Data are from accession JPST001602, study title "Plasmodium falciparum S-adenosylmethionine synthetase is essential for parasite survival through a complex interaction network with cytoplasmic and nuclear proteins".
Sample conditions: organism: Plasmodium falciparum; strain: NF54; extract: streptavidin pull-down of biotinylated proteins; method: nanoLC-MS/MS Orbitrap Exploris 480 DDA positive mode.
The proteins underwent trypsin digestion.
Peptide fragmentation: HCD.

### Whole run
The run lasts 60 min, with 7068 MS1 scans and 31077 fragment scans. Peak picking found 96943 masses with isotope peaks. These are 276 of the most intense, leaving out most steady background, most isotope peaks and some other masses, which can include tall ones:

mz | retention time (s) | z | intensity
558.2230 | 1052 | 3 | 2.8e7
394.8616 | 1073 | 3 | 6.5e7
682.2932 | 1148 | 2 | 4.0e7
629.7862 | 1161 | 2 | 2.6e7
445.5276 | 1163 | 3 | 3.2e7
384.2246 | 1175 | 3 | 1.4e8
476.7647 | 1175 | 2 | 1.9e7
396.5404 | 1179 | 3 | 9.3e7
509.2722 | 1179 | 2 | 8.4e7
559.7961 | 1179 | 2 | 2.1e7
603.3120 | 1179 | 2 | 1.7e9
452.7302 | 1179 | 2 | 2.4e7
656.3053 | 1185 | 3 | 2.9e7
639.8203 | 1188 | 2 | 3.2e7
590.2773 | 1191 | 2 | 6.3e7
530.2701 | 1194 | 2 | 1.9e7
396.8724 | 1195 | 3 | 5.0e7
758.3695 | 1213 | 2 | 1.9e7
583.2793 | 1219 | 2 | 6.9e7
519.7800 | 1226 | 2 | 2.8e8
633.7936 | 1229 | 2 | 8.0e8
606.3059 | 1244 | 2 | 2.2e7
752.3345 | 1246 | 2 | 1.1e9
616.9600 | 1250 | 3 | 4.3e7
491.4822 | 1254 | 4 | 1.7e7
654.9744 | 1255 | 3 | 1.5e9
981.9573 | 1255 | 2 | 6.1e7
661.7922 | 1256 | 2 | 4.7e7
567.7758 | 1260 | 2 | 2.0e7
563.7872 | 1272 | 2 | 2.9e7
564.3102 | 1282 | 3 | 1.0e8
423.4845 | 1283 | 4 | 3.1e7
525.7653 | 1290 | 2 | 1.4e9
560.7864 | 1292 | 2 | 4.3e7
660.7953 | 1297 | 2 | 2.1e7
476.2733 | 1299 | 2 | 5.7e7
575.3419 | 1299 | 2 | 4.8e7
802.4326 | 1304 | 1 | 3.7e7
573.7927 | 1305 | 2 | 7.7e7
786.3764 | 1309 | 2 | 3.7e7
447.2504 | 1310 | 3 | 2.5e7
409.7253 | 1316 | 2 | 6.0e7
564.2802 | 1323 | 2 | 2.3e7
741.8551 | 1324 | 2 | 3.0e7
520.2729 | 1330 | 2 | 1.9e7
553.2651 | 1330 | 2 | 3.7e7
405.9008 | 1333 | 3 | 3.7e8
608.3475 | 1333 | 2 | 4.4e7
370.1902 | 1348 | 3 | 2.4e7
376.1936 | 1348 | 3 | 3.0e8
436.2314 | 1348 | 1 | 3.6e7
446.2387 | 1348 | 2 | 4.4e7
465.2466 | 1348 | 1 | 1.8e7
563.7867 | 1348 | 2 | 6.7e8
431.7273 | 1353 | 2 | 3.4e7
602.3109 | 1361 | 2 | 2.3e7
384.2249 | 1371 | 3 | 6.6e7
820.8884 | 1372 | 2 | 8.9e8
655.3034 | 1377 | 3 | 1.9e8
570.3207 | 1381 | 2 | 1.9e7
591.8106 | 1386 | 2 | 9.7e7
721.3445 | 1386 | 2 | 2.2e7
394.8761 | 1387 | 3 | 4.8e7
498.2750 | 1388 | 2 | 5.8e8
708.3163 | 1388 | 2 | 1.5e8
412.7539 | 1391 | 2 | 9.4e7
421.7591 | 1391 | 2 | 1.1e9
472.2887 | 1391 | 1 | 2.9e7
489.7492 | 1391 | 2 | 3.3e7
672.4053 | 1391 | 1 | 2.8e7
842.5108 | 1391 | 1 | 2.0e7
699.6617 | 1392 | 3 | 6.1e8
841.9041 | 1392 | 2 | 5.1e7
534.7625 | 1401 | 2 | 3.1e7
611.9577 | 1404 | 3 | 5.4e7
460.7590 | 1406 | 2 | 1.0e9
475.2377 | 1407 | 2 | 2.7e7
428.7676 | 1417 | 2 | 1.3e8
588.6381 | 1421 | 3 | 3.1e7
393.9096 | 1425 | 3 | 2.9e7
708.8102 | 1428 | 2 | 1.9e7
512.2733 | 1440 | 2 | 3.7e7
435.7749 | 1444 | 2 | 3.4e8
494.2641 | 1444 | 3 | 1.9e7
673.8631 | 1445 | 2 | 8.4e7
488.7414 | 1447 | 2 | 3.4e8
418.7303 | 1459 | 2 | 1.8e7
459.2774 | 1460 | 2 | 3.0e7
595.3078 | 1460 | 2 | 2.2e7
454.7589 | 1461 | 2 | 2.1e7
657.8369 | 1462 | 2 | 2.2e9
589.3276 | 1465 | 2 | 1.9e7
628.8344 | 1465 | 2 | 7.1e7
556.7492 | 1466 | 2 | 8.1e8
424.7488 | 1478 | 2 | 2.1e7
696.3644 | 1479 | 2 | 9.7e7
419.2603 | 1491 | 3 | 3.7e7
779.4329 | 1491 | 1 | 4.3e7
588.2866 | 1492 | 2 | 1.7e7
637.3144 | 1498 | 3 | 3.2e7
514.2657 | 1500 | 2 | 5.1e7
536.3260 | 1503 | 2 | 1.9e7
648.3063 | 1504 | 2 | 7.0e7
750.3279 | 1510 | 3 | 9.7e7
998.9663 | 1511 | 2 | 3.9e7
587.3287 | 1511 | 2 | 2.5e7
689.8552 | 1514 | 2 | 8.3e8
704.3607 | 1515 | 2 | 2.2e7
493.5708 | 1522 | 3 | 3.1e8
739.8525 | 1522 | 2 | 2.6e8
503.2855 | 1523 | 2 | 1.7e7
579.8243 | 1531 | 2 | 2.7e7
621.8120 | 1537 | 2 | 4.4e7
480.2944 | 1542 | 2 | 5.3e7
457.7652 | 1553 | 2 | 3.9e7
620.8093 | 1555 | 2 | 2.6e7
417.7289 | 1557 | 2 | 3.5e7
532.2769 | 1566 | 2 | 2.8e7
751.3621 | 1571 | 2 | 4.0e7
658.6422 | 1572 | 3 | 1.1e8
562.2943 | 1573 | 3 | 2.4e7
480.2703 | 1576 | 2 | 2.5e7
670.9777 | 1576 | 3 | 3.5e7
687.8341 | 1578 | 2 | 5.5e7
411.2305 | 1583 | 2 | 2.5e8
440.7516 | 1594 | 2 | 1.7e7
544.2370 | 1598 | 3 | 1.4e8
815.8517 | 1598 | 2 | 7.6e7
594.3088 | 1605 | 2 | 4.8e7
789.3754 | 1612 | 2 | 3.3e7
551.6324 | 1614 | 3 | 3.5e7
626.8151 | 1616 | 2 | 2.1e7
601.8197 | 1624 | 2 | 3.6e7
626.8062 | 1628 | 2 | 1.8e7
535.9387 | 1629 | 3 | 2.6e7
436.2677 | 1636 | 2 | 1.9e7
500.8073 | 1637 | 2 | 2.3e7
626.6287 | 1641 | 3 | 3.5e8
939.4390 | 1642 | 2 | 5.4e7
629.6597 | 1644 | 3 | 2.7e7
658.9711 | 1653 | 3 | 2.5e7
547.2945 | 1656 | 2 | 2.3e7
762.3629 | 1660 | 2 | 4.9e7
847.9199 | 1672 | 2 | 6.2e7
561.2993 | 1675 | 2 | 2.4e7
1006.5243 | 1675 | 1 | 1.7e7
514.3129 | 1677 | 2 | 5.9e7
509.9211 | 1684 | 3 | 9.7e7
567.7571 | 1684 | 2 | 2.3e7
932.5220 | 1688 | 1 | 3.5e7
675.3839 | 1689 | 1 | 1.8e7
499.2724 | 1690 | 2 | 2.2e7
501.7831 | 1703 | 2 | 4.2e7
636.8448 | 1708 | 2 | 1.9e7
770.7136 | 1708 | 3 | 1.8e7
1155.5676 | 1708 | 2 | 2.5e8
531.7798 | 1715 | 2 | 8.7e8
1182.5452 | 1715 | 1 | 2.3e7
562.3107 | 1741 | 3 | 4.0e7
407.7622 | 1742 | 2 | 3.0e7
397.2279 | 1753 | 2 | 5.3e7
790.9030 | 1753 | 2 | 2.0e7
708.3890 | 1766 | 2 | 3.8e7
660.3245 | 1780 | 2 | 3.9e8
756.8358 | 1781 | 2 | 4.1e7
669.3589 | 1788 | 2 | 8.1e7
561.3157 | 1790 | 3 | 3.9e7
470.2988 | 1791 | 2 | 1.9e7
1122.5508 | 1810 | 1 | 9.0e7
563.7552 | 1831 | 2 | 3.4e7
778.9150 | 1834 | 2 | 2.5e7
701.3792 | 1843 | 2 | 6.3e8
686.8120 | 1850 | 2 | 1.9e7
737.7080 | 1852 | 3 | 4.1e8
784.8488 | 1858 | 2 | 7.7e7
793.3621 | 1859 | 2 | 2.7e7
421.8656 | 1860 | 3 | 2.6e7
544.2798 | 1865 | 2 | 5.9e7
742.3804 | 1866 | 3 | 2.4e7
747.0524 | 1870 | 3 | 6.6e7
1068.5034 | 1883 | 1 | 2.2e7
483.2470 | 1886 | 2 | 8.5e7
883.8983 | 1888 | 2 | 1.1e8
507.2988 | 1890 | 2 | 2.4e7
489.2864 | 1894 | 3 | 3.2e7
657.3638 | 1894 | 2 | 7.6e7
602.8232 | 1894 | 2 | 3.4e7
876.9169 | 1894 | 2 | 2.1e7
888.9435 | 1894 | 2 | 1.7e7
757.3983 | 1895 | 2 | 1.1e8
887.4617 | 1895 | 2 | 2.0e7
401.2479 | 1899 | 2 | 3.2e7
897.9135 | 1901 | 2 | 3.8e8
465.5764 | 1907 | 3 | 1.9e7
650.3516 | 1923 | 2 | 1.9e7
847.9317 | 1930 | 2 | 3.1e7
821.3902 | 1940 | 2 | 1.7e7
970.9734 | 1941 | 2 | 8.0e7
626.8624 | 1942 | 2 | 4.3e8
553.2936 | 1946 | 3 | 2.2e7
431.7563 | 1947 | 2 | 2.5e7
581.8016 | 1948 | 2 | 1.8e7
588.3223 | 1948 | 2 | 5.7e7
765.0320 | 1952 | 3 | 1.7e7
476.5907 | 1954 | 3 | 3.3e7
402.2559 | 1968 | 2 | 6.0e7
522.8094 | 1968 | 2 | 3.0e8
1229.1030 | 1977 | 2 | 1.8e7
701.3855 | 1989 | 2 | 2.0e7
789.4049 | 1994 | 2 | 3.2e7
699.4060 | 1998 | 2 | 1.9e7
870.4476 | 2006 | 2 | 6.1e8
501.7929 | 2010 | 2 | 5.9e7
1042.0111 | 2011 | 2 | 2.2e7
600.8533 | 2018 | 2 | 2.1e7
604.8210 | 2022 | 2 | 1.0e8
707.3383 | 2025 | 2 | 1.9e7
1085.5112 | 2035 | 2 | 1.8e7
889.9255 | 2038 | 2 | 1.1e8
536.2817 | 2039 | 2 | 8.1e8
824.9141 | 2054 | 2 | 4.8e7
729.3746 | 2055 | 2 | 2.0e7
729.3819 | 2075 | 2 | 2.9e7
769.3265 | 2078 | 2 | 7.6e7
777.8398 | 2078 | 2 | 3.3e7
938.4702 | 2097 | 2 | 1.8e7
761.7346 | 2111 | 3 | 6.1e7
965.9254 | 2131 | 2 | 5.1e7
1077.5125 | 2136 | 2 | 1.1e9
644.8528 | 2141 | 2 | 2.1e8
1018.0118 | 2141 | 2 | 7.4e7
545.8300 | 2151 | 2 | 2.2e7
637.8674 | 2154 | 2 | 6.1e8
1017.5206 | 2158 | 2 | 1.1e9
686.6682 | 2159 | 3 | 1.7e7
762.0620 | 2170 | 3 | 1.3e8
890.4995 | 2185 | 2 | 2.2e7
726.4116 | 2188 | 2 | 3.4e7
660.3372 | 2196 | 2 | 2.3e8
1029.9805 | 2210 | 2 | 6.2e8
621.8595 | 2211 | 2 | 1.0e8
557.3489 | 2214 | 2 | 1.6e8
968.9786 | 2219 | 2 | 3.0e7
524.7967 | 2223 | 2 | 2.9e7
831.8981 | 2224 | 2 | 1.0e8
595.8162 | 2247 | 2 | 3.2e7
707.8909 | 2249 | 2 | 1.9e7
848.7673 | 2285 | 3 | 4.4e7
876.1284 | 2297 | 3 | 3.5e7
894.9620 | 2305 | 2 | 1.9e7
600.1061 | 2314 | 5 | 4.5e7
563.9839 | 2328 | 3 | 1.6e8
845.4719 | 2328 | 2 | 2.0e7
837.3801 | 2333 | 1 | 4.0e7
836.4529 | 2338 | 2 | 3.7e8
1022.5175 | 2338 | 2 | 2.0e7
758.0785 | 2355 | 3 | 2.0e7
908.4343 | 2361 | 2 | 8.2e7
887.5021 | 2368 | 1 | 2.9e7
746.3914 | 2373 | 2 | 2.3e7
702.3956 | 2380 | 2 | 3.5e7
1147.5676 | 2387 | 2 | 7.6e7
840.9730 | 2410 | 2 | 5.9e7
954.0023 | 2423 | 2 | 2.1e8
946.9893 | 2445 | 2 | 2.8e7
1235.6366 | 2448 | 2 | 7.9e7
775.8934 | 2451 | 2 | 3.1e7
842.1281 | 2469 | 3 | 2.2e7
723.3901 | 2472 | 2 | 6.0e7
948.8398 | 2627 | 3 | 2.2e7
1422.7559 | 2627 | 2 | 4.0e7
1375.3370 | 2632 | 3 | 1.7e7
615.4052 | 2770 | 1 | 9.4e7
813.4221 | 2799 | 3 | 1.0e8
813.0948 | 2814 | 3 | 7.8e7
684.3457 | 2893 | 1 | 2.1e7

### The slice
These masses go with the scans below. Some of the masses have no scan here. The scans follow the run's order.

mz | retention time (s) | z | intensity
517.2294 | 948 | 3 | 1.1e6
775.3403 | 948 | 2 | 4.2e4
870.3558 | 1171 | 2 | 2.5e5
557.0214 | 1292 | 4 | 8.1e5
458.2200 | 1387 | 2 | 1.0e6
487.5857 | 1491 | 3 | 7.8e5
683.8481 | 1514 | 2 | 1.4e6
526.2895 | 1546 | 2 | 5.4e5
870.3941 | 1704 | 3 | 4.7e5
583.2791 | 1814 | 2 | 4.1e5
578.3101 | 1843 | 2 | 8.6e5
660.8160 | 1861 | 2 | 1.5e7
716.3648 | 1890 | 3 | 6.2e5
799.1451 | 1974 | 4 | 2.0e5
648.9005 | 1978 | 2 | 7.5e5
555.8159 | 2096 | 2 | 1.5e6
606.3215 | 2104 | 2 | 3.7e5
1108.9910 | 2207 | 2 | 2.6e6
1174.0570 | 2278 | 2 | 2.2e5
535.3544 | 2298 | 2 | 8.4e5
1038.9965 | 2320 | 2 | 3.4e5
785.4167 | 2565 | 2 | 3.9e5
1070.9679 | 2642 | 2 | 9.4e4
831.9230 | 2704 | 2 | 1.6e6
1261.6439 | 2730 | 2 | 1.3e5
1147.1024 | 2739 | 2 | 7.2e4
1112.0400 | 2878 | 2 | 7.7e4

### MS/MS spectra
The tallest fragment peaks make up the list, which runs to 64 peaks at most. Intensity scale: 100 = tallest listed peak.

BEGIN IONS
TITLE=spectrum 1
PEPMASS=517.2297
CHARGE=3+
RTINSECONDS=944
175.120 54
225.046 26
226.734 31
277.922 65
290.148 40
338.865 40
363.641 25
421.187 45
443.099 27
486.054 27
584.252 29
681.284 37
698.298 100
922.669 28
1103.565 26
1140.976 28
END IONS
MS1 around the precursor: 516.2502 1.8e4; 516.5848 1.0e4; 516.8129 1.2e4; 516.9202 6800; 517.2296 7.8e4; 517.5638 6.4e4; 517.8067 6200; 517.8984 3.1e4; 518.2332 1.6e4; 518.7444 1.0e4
Interpreted peaks: y1 = 175.12, y2 = 290.15, y3 = 421.19, y4 = 584.25, y5 = 698.30
Peptide matches:
1. IEHENTQNYMDR - fairly high, 90%

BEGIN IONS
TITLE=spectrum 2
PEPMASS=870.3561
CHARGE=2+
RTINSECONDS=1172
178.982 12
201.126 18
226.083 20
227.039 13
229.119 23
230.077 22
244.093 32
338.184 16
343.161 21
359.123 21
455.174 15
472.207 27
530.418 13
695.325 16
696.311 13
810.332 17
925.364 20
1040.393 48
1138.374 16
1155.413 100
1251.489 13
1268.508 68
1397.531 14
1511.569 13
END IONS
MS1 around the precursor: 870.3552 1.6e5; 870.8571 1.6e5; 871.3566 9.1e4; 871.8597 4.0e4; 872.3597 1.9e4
Interpreted peaks: a2 = 201.13, int(NE-H2O) = 226.08, b2 = 229.12, int(DN) = 230.08, int(NE) = 244.09, y2 = 338.18, b3 = 343.16, b4-NH3 = 455.17, b4 = 472.21, y6 = 810.33, y7 = 925.36, y8 = 1040.39, y9-NH3 = 1138.37, y9 = 1155.41, y10-NH3 = 1251.49, y10 = 1268.51, y11 = 1397.53, y12 = 1511.57
Peptide matches:
1. IDNELDDDDNNEYR - high, 99%

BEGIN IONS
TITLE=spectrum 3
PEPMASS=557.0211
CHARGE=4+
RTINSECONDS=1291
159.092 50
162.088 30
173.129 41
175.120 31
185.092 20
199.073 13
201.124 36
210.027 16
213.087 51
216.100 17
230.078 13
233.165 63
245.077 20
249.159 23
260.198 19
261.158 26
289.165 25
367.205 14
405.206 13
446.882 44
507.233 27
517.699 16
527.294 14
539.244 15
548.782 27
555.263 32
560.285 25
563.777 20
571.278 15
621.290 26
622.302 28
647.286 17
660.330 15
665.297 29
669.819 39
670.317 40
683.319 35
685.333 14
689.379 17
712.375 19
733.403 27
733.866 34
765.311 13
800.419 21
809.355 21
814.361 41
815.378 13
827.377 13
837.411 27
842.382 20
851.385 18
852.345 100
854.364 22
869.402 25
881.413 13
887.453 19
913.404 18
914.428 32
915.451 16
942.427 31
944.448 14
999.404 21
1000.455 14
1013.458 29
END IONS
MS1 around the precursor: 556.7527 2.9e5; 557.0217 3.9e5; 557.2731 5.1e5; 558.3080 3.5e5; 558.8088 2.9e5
Interpreted peaks: y1 = 175.12, y2 = 289.17, y11 3+ = 446.88, y8 2+ = 507.23, y4 = 555.26, y9 2+ = 563.78, y10 2+ = 621.29, y11 2+ = 669.82, y11 2+ 13C = 670.32, b7 = 800.42, y6 = 814.36, b8 = 887.45, y7 = 942.43, y8 = 1013.46
Peptide matches:
1. KVSIDEQSPDIAQC[Carbamidomethyl]VHENR - high, 99%

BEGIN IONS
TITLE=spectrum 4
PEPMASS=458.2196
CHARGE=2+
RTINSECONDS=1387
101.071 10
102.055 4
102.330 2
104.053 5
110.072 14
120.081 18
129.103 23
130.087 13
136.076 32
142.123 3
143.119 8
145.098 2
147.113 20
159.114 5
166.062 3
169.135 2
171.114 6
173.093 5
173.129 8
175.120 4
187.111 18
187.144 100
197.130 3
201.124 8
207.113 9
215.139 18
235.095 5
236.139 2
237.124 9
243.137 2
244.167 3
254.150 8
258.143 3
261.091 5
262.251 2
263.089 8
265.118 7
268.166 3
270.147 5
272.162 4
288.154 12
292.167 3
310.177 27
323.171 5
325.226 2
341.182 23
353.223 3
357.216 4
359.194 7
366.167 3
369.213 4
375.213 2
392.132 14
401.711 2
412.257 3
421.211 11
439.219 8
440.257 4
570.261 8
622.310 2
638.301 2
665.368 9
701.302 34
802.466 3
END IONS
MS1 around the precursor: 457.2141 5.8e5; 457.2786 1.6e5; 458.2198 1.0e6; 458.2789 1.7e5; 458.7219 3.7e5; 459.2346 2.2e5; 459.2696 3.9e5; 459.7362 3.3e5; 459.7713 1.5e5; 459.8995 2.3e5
Interpreted peaks: immonium E = 102.06, immonium M = 104.05, y1-H2O = 129.10, y1-NH3 = 130.09, immonium Y = 136.08, y1 = 147.11, a2 = 187.14, b2-H2O = 197.13, b2 = 215.14, int(MM-CO) = 235.10, int(ME) = 261.09, int(MM) = 263.09, y2-H2O = 292.17, y2 = 310.18, int(MME) = 392.13, y3-H2O = 421.21, y3 = 439.22, y4 = 570.26, y5 = 701.30
Peptide matches:
1. TIMMEYK - fairly high, 95%

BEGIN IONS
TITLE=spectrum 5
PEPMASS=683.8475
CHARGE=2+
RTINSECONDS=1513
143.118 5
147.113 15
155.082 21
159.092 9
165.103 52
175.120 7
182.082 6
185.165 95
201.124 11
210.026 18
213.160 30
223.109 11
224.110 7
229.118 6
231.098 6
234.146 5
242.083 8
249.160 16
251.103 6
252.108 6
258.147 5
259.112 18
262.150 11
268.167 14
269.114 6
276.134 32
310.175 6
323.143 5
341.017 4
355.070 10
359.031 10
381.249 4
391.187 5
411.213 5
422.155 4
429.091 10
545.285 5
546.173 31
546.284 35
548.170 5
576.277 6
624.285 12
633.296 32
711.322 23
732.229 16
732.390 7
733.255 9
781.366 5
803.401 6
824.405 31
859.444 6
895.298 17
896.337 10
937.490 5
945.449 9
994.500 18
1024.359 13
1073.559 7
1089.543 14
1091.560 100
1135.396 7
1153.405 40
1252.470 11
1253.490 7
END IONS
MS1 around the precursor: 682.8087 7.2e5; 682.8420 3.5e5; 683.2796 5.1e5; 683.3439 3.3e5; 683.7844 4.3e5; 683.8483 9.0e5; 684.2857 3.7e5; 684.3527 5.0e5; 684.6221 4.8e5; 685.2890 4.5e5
Interpreted peaks: y1 = 147.11, b2-NH3 = 259.11, int(PGI) = 268.17, b2 = 276.13, int(PGIL) = 381.25, y11 2+ = 546.28, y6 = 624.29, y7 = 711.32, y8 = 824.41, y9 = 937.49, y10 = 994.50, y11-H2O = 1073.56, y11 = 1091.56
Peptide matches:
1. FQPGILSSSTSDK - high, 99%

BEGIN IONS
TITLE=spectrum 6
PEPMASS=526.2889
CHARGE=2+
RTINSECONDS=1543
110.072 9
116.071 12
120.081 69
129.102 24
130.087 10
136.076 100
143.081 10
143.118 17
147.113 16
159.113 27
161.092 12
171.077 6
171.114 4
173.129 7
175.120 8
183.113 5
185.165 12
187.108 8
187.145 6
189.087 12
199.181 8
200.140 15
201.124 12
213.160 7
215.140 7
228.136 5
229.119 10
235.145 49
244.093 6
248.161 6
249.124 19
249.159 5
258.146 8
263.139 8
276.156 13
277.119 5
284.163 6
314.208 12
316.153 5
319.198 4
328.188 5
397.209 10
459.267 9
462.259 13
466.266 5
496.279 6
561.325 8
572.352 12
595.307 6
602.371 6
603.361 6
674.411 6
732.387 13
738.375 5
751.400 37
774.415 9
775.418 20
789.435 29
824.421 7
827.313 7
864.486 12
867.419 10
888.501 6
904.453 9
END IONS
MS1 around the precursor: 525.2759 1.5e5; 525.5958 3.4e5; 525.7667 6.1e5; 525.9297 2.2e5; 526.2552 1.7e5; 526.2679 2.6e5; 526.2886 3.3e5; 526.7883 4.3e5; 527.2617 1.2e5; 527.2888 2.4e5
Interpreted peaks: y1-H2O = 129.10, y1-NH3 = 130.09, immonium Y = 136.08, y1 = 147.11, a2 = 235.15, y2-H2O = 258.15, b2 = 263.14, y2 = 276.16, int(SVE) = 316.15, int(VDI) = 328.19, y4 = 462.26, y5 = 561.33, y6 = 674.41, y7 = 789.44, y8 = 888.50
Peptide matches:
1. YVDIVSVEK - high, 99%

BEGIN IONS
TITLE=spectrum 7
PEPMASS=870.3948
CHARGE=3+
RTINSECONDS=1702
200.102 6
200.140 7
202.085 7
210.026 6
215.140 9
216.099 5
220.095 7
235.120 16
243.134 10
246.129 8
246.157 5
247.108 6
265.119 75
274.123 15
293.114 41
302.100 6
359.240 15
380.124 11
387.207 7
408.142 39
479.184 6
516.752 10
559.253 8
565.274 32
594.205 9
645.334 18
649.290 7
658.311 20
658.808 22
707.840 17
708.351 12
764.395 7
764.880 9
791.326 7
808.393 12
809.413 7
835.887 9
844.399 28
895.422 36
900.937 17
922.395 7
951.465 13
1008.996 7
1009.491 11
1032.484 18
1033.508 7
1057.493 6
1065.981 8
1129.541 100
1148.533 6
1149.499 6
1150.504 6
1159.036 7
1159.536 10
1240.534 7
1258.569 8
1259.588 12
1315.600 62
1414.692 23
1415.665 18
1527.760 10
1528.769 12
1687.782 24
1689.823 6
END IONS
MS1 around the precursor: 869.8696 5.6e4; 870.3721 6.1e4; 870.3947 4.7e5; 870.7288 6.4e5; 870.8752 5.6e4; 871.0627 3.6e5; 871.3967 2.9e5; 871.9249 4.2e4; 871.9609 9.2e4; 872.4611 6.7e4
Interpreted peaks: int(TI) = 215.14, int(NT) = 216.10, int(PH) = 235.12, int(IC[Carbamidomethyl]-CO) = 246.13, y2 = 246.16, a2 = 265.12, int(IC[Carbamidomethyl]) = 274.12, b2 = 293.11, int(DAD) = 302.10, y3 = 359.24, int(IC[Carbamidomethyl]L) = 387.21, b3 = 408.14, b4 = 479.18, y9 2+ = 516.75, y10 2+ = 565.27, b5 = 594.21, y6 = 645.33, y12-H2O 2+ = 649.29, y12 2+ = 658.31, y12 2+ 13C = 658.81, y13 2+ = 707.84, y14 2+ = 764.40, y7 = 808.39, y15-NH3 2+ = 835.89, y15 2+ = 844.40, y8 = 895.42, y16 2+ = 900.94, b8 = 922.40, y17 2+ = 951.47, y9 = 1032.48, y19-NH3 2+ = 1057.49, y19 2+ = 1065.98, y10 = 1129.54, y21-NH3 2+ = 1150.50, y21 2+ = 1159.04, y21 2+ 13C = 1159.54, y11 = 1258.57, y12 = 1315.60, y13 = 1414.69, y14 = 1527.76, y14 13C = 1528.77, y15 = 1687.78
Peptide matches:
1. YEDADNTIC[Carbamidomethyl]LVGEPHSYGNDIAR - high, 99%

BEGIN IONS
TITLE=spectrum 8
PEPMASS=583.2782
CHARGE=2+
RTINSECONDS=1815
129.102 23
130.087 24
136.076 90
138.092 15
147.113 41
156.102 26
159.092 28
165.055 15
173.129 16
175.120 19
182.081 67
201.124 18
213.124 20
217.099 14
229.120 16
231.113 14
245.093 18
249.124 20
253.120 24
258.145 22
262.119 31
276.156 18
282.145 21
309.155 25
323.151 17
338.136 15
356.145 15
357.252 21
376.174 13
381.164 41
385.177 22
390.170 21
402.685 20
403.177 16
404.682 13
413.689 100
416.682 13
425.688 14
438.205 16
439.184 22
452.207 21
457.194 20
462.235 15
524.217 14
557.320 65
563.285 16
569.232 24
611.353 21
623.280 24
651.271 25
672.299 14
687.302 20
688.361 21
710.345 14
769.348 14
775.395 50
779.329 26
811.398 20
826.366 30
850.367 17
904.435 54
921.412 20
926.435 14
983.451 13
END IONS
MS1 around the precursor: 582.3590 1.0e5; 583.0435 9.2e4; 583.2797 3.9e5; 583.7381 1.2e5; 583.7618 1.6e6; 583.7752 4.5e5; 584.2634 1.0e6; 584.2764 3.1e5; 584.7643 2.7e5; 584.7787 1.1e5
Interpreted peaks: immonium W = 159.09, y1 = 175.12, b2-NH3 = 245.09, b2 = 262.12, y4 = 557.32, y5 = 688.36, y6 = 775.40, y7 = 904.44
Peptide matches:
1. FNESMPWVR - high, 99%

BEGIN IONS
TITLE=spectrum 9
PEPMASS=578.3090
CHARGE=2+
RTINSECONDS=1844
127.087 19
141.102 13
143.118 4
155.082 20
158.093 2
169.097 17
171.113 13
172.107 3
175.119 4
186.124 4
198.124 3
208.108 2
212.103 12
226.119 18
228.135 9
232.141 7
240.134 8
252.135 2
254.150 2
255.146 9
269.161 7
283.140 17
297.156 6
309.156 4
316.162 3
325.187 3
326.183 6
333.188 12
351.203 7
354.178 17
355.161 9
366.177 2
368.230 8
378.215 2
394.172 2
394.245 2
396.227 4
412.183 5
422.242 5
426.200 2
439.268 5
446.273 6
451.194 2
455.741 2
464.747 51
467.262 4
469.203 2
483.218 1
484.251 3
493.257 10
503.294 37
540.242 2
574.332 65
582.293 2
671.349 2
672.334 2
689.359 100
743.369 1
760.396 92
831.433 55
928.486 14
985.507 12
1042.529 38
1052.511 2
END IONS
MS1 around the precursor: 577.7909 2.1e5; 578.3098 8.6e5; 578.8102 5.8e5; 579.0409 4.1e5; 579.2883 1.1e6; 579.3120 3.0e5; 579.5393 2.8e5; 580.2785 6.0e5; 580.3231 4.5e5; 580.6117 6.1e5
Interpreted peaks: int(GP-CO) = 127.09, int(PA-CO) = 141.10, a2 = 143.12, int(GP) = 155.08, y1-NH3 = 158.09, int(PA) = 169.10, b2 = 171.11, y1 = 175.12, int(GGP) = 212.10, int(GPA) = 226.12, b3 = 228.14, y2 = 232.14, int(PAA) = 240.13, int(GGPA) = 283.14, int(GPAA) = 297.16, y3-NH3 = 316.16, b4 = 325.19, y3 = 333.19, int(PAAD) = 355.16, a5 = 368.23, b5-H2O = 378.22, b5 = 396.23, int(PAADA) = 426.20, a6 = 439.27, y4 = 446.27, y10-H2O 2+ = 455.74, y10 2+ = 464.75, b6 = 467.26, int(PAADAG) = 483.22, y11-H2O 2+ = 484.25, y11 2+ = 493.26, y5 = 503.29, y6 = 574.33, b7 = 582.29, y7-H2O = 671.35, y7-NH3 = 672.33, y7 = 689.36, y8-NH3 = 743.37, y8 = 760.40, y9 = 831.43, y10 = 928.49, y11 = 985.51, y12 = 1042.53
Peptide matches:
1. LGGPAADAGLTGR - high, 99%

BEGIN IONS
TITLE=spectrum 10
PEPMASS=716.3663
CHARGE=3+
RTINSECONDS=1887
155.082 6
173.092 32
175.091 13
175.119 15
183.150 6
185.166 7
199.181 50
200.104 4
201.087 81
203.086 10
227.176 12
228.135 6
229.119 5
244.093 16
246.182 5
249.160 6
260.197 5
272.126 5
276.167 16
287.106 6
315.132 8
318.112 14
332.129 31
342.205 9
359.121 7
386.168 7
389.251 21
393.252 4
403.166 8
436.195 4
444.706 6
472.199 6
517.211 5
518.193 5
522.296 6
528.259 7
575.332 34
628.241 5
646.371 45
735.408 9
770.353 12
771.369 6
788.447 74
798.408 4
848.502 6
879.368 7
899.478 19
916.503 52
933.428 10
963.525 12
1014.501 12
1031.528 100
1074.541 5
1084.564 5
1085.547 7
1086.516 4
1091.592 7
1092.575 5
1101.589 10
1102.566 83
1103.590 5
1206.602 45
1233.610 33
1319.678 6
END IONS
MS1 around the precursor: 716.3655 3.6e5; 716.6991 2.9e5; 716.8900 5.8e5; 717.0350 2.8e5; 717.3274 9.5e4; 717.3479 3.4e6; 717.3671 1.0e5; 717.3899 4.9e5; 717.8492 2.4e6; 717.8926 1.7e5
Interpreted peaks: y2 = 260.20, b4 = 528.26, b6 = 770.35, b7 = 933.43, y9-NH3 = 1084.56, y9 = 1101.59
Peptide matches:
1. YNHINQYLNENEEILLK - fairly high, 90%
Another precursor seems to contribute: AEMADQAAAWLTR, 2+, precursor 717.35. Ions: y1 = 175.12, b2 = 201.09, y2 = 276.17, b3 = 332.13, y3 = 389.25, b4 = 403.17, b5 = 518.19, y4 = 575.33, y5 = 646.37, y7 = 788.45, y8 = 916.50, y9 = 1031.53, y10 = 1102.57, y11 = 1233.61

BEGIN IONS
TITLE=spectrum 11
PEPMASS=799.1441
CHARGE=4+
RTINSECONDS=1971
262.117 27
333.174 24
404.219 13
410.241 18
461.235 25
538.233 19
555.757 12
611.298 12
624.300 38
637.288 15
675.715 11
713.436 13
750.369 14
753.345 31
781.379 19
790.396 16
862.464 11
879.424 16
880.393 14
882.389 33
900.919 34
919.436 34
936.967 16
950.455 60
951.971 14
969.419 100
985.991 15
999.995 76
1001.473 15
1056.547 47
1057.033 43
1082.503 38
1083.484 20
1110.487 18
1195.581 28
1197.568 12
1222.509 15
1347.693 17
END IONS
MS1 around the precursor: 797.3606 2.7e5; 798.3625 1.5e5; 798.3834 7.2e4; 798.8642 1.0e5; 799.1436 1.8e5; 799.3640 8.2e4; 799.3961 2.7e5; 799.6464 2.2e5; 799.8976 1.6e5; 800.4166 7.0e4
Interpreted peaks: y3 = 333.17, y4 = 404.22, int(PNVV) = 410.24, y5 = 461.24, b5 = 538.23, b10 2+ = 555.76, y6 = 624.30, b6 = 637.29, b7 = 750.37, y7 = 753.35, b8 = 879.42, y8 = 882.39, b16 2+ = 900.92, b17 2+ = 950.46, y9 = 969.42, y18 2+ = 985.99, b18 2+ = 1000.00, b19 2+ = 1056.55, y10 = 1082.50, b10 = 1110.49, y11 = 1195.58
Peptide matches:
1. SPSHEVLEC[Carbamidomethyl]ALQTHPNVVIISEEYGAADK - high, 99%

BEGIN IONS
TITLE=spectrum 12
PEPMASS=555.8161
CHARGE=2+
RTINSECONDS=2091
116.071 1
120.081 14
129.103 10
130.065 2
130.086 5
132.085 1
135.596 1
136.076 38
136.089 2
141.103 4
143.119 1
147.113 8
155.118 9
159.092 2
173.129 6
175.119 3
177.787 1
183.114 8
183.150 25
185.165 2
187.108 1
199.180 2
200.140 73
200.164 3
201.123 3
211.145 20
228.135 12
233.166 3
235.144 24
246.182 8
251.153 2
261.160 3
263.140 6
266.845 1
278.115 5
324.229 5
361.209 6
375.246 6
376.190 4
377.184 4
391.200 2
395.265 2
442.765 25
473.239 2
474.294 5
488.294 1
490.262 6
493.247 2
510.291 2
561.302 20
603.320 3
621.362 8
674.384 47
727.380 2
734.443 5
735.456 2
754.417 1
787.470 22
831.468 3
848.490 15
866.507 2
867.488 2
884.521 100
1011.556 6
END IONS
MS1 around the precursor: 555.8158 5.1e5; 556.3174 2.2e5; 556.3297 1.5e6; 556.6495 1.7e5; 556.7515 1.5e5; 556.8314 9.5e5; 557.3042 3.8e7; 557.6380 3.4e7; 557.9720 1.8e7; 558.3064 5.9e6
Interpreted peaks: immonium F = 120.08, y1-H2O = 129.10, y1-NH3 = 130.09, immonium Y = 136.08, y1 = 147.11, a2 = 235.14, y2 = 246.18, b2 = 263.14, y3 = 361.21, int(FID) = 376.19, b3 = 377.18, int(YNL) = 391.20, b4-NH3 = 473.24, y4 = 474.29, b4 = 490.26, y5 = 621.36, y6 = 734.44, y7-NH3 = 831.47, y7 = 848.49, y8 = 1011.56
Peptide matches:
1. VYNLFIDVK - high, 99%

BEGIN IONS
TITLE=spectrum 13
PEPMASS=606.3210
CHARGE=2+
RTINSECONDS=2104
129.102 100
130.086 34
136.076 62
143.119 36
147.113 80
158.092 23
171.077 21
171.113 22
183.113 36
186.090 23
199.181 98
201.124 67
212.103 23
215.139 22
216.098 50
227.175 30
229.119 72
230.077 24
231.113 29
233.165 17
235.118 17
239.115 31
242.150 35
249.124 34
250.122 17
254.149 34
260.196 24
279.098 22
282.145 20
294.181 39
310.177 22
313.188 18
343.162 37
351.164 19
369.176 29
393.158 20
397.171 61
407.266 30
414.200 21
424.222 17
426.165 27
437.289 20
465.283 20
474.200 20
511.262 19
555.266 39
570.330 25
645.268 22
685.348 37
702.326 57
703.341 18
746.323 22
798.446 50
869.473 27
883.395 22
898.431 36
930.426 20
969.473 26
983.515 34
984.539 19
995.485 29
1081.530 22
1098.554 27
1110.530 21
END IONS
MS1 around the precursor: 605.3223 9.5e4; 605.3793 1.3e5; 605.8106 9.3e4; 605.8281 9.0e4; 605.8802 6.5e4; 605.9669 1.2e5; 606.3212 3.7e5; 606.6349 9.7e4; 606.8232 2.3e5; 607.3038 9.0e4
Interpreted peaks: y1-H2O = 129.10, y1-NH3 = 130.09, immonium Y = 136.08, y1 = 147.11, a2 = 201.12, b2 = 229.12, y2 = 260.20, b3 = 343.16, b4-NH3 = 397.17, y3 = 407.27, b4 = 414.20, int(YFI) = 424.22, int(DYF) = 426.17, y4 = 570.33, y5 = 685.35, y6 = 798.45, y7 = 869.47, y8 = 983.52, y9-NH3 = 1081.53, y9 = 1098.55
Peptide matches:
1. LDNAIDYFIK - high, 99%

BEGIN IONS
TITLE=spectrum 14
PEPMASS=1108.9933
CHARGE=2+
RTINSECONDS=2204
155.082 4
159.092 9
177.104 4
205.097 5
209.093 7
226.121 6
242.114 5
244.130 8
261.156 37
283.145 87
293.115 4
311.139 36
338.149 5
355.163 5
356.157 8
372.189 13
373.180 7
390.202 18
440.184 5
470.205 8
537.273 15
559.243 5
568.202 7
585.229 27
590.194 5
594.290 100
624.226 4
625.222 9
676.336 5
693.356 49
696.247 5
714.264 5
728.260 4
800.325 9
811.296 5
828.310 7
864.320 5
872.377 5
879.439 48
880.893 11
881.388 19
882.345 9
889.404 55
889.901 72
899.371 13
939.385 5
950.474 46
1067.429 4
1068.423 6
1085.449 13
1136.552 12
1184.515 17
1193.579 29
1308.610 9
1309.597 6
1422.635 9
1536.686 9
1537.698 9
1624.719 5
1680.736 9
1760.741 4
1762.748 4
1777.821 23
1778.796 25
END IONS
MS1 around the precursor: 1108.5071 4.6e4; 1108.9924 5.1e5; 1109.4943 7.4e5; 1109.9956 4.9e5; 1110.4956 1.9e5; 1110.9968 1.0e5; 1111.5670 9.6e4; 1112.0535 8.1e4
Interpreted peaks: int(PG) = 155.08, immonium W = 159.09, int(GF-CO) = 177.10, int(GF) = 205.10, int(PGS) = 242.11, y2-NH3 = 244.13, y2 = 261.16, a2 = 283.15, int(YE) = 293.12, b2 = 311.14, int(PGSN) = 356.16, y3-H2O = 372.19, y3 = 390.20, b3 = 440.18, y4 = 537.27, int(PGSNND) = 585.23, y5 = 594.29, y6-NH3 = 676.34, y6 = 693.36, y7 = 879.44, y16-NH3 2+ = 880.89, y16-NH3 2+ 13C = 881.39, y16 2+ = 889.40, y16 2+ 13C = 889.90, y8 = 950.47, y9 = 1136.55, y10 = 1193.58, y11 = 1308.61, y12 = 1422.64, y13 = 1536.69, y13 13C = 1537.70, b15 = 1680.74, y16-NH3 = 1760.74, y16 = 1777.82
Peptide matches:
1. FYEPGSNNDGWAWVGFENK - high, 99%

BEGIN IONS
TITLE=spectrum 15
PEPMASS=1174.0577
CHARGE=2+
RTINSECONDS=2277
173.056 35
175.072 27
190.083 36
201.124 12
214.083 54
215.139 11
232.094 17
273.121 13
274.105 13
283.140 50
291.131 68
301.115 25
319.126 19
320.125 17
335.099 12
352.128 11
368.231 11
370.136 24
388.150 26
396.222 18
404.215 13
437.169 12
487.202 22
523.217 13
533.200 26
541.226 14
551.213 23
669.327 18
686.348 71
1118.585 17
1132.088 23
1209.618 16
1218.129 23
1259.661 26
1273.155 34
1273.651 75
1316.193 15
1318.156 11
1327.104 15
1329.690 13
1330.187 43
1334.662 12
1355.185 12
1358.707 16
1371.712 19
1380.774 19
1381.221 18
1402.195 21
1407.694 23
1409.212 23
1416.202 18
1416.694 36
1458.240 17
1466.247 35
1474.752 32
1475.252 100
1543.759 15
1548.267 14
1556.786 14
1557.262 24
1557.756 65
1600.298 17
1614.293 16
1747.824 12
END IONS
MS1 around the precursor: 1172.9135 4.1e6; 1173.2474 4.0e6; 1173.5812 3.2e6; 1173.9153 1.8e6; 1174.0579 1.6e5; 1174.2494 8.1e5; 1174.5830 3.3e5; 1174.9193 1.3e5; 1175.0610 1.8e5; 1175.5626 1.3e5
Interpreted peaks: a2 = 201.12, b4 = 487.20, y14 = 1747.82
Peptide matches:
1. DIEEITENYNLNAELYFEK - low, 60%
2. TSSASRLSSTSFM[Oxidation]SEQSERPR - very low, 15%

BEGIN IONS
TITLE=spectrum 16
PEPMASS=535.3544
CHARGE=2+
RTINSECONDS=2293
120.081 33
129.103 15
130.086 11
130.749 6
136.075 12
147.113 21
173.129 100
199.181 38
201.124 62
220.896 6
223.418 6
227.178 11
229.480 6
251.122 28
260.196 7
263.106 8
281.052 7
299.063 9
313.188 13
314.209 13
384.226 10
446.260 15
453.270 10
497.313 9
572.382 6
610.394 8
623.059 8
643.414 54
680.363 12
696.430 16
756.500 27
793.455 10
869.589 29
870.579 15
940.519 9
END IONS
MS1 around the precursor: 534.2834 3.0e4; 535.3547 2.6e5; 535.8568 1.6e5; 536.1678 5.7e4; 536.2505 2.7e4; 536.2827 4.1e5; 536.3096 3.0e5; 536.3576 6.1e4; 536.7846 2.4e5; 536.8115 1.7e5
Interpreted peaks: y1-H2O = 129.10, y1-NH3 = 130.09, y1 = 147.11, a2 = 173.13, int(LL-CO) = 199.18, b2 = 201.12, int(LL) = 227.18, y2 = 260.20, int(IAQ) = 313.19, b3 = 314.21, int(AQLA) = 384.23, y5 = 572.38, y6 = 643.41, y7 = 756.50, y8 = 869.59
Peptide matches:
1. SLLIAQLALK - high, 99%

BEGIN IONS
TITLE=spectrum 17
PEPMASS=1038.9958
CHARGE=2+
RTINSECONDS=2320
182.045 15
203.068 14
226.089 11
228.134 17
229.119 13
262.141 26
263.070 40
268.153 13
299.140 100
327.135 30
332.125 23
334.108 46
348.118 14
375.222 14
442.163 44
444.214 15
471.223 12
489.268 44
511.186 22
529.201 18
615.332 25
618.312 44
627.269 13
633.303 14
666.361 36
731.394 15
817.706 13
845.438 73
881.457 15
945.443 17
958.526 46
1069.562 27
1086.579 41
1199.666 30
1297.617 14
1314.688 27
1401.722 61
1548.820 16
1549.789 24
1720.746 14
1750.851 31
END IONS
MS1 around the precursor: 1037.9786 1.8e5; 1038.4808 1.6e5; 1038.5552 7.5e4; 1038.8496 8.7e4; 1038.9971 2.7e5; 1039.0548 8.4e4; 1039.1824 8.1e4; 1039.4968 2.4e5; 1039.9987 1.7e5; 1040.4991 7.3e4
Interpreted peaks: int(DS) = 203.07, int(IN) = 228.13, int(DL) = 229.12, y2 = 262.14, a2 = 299.14, b2 = 327.14, y3 = 375.22, b3 = 442.16, int(NIEN) = 471.22, y4 = 489.27, b4-H2O = 511.19, b4 = 529.20, y5 = 618.31, y6 = 731.39, y7 = 845.44, y8 = 958.53, y9-NH3 = 1069.56, y9 = 1086.58, y10 = 1199.67, y11 = 1314.69, y12 = 1401.72, y15 = 1750.85
Peptide matches:
1. YYDSFSDLQINIENLDK - high, 99%

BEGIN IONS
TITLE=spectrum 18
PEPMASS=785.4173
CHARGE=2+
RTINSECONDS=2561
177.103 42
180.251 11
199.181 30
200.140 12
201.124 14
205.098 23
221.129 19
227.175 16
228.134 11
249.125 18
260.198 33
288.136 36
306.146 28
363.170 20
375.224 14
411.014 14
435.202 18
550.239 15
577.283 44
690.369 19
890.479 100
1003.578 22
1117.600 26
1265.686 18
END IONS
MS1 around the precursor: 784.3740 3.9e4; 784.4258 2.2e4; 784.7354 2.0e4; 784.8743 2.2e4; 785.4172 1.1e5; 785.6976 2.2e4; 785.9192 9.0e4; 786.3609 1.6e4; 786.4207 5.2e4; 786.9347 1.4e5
Interpreted peaks: a2 = 177.10, int(LL-CO) = 199.18, int(NI-CO) = 200.14, int(IS) = 201.12, b2 = 205.10, int(FT-CO) = 221.13, int(LL) = 227.18, int(NI) = 228.13, int(FT) = 249.13, y2 = 260.20, b3-H2O = 288.14, b3 = 306.15, int(TFN) = 363.17, y3 = 375.22, b4-H2O = 435.20, b5-NH3 = 550.24, y5 = 577.28, y6 = 690.37, y8 = 890.48, y9 = 1003.58, y10 = 1117.60
Peptide matches:
1. GFTFNISLLSDDIK - high, 99%

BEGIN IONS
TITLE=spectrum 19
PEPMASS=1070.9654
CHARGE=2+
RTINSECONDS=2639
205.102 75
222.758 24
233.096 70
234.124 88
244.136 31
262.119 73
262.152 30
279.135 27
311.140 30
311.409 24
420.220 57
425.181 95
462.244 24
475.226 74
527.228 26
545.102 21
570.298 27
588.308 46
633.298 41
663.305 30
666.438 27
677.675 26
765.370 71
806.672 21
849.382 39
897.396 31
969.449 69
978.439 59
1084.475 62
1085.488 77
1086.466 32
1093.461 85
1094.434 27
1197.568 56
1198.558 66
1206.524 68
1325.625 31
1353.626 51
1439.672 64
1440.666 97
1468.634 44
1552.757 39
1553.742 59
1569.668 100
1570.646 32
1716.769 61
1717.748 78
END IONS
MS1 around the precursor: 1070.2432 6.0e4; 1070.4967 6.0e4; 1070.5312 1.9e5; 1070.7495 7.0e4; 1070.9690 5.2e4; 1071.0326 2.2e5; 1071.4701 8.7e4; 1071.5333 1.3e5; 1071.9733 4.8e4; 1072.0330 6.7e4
Interpreted peaks: a2 = 234.12, y2-H2O = 244.14, b2 = 262.12, y2 = 262.15, y4 = 420.22, b3 = 425.18, y6 = 663.31, y7 = 849.38, y8 = 978.44, y9 = 1093.46, y10 = 1206.52, y11 = 1353.63, y12 = 1468.63, y13 = 1569.67, y14 = 1716.77
Peptide matches:
1. NFYFTDFIDEWQDSASR - high, 99%
Another precursor seems to contribute: TMLELLNQLDGFSTDDTVK, 2+, precursor 1070.53. Ions: b2 = 233.10, b4 = 475.23, b5 = 588.31, y9 = 969.45, y10 = 1084.48, y11 = 1197.57, y12 = 1325.63, y13 = 1439.67, y14 = 1552.76

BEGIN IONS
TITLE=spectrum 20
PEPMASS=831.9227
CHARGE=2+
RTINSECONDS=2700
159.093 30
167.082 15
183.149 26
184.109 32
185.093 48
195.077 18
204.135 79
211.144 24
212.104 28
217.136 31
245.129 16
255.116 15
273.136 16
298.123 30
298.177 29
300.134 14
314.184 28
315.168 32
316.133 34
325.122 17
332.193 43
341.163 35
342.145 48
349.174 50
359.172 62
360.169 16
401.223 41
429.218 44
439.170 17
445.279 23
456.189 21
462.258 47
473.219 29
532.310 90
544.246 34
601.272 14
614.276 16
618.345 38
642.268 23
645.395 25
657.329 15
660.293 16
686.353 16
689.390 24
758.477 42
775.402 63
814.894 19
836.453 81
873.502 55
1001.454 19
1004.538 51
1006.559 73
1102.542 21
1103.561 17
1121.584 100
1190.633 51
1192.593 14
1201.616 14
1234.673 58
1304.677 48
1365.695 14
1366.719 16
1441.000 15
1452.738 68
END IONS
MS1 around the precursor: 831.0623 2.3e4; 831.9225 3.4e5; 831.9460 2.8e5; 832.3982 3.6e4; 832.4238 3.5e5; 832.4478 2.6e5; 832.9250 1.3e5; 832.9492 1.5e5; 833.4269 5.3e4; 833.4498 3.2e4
Interpreted peaks: immonium W = 159.09, a2 = 184.11, b2-NH3 = 195.08, y2 = 204.14, b2 = 212.10, y3-H2O = 314.18, y3-NH3 = 315.17, y3 = 332.19, b3-H2O = 341.16, b3-NH3 = 342.15, b3 = 359.17, y4 = 445.28, b4-NH3 = 456.19, b4 = 473.22, y5 = 532.31, b5-NH3 = 642.27, y6 = 645.40, y7 = 758.48, y8 = 873.50, y9 = 1004.54, y10 = 1190.63, y11 = 1304.68
Peptide matches:
1. NPFNWMDLISLQGK - high, 99%
Another precursor seems to contribute: IPSMLDGIFAGVISDK, 2+, precursor 831.95. Ions: b2 = 211.14, b3 = 298.18, y3 = 349.17, b4 = 429.22, y4 = 462.26, y6 = 618.35, b6 = 657.33, y7 = 689.39, y8 = 836.45, y10 = 1006.56, y11 = 1121.58, y12 = 1234.67, y14 = 1452.74

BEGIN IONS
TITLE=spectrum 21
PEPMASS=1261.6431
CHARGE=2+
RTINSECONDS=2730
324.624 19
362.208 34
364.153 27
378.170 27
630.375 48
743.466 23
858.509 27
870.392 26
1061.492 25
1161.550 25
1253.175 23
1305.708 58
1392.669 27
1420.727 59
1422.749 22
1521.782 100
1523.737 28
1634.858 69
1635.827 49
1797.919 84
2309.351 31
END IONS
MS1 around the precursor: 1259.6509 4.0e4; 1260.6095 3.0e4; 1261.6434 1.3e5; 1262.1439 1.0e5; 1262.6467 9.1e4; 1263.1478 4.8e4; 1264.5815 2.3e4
Interpreted peaks: int(TFL) = 362.21, b3 = 364.15, y5 = 630.38, y6 = 743.47, y7 = 858.51, b7-H2O = 870.39, y11 = 1305.71, y12 = 1420.73, y13 = 1521.78, y14 = 1634.86, y15 = 1797.92
Peptide matches:
1. YAETFLYLTN[Deamidated]GYNLDIEQIIK - fairly high, 90%

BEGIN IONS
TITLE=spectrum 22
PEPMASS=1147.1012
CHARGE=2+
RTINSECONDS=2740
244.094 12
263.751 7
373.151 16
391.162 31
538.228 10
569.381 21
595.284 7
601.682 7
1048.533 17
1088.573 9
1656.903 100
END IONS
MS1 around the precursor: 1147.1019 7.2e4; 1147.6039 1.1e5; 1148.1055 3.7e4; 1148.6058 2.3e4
Interpreted peaks: b2 = 244.09, b3-H2O = 373.15, b3 = 391.16, b4 = 538.23, y5 = 569.38, y15 = 1656.90
Peptide matches:
1. ENFFVPIDDATFQTVPALIR - fairly high, 90%

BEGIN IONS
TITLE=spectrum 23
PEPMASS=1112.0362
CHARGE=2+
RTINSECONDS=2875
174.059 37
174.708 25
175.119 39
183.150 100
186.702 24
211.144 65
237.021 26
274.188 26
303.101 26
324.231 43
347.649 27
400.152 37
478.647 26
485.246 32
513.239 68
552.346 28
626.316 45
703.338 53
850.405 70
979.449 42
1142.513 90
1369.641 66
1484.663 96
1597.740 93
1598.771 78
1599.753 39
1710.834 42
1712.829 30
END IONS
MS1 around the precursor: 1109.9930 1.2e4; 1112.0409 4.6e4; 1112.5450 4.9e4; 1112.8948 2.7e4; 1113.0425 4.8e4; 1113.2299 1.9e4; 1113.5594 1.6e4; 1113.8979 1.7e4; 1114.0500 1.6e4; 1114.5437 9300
Interpreted peaks: b1 = 174.06, y1 = 175.12, int(PI-CO) = 183.15, int(PI) = 211.14, y2 = 274.19, b2 = 303.10, int(PII) = 324.23, b3 = 400.15, a4 = 485.25, b4 = 513.24, b5 = 626.32, y6 = 703.34, y7 = 850.41, y8 = 979.45, y9 = 1142.51, y11 = 1369.64, y12 = 1484.66, y13 = 1597.74, y14 = 1710.83
Peptide matches:
1. [Acetyl]-MEPIIIDNLYEFGNEEVR - high, 99%

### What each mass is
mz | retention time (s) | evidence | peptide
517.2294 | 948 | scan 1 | IEHENTQNYMDR
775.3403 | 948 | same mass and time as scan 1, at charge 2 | IEHENTQNYMDR
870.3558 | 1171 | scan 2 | IDNELDDDDNNEYR
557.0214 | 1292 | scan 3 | KVSIDEQSPDIAQC[Carbamidomethyl]VHENR
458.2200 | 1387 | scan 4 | TIMMEYK
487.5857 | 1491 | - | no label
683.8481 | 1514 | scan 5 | FQPGILSSSTSDK
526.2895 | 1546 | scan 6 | YVDIVSVEK
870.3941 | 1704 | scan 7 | YEDADNTIC[Carbamidomethyl]LVGEPHSYGNDIAR
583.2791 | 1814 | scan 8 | FNESMPWVR
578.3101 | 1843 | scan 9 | LGGPAADAGLTGR
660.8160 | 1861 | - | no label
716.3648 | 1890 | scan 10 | YNHINQYLNENEEILLK
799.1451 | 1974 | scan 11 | SPSHEVLEC[Carbamidomethyl]ALQTHPNVVIISEEYGAADK
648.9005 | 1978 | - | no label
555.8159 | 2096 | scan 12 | VYNLFIDVK
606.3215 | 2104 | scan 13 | LDNAIDYFIK
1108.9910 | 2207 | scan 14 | FYEPGSNNDGWAWVGFENK
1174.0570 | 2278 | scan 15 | DIEEITENYNLNAELYFEK (uncertain)
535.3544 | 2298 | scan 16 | SLLIAQLALK
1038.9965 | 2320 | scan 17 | YYDSFSDLQINIENLDK
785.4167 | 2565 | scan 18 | GFTFNISLLSDDIK
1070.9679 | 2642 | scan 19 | NFYFTDFIDEWQDSASR
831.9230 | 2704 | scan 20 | NPFNWMDLISLQGK
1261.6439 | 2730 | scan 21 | YAETFLYLTN[Deamidated]GYNLDIEQIIK
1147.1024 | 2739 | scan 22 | ENFFVPIDDATFQTVPALIR
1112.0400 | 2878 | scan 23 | [Acetyl]-MEPIIIDNLYEFGNEEVR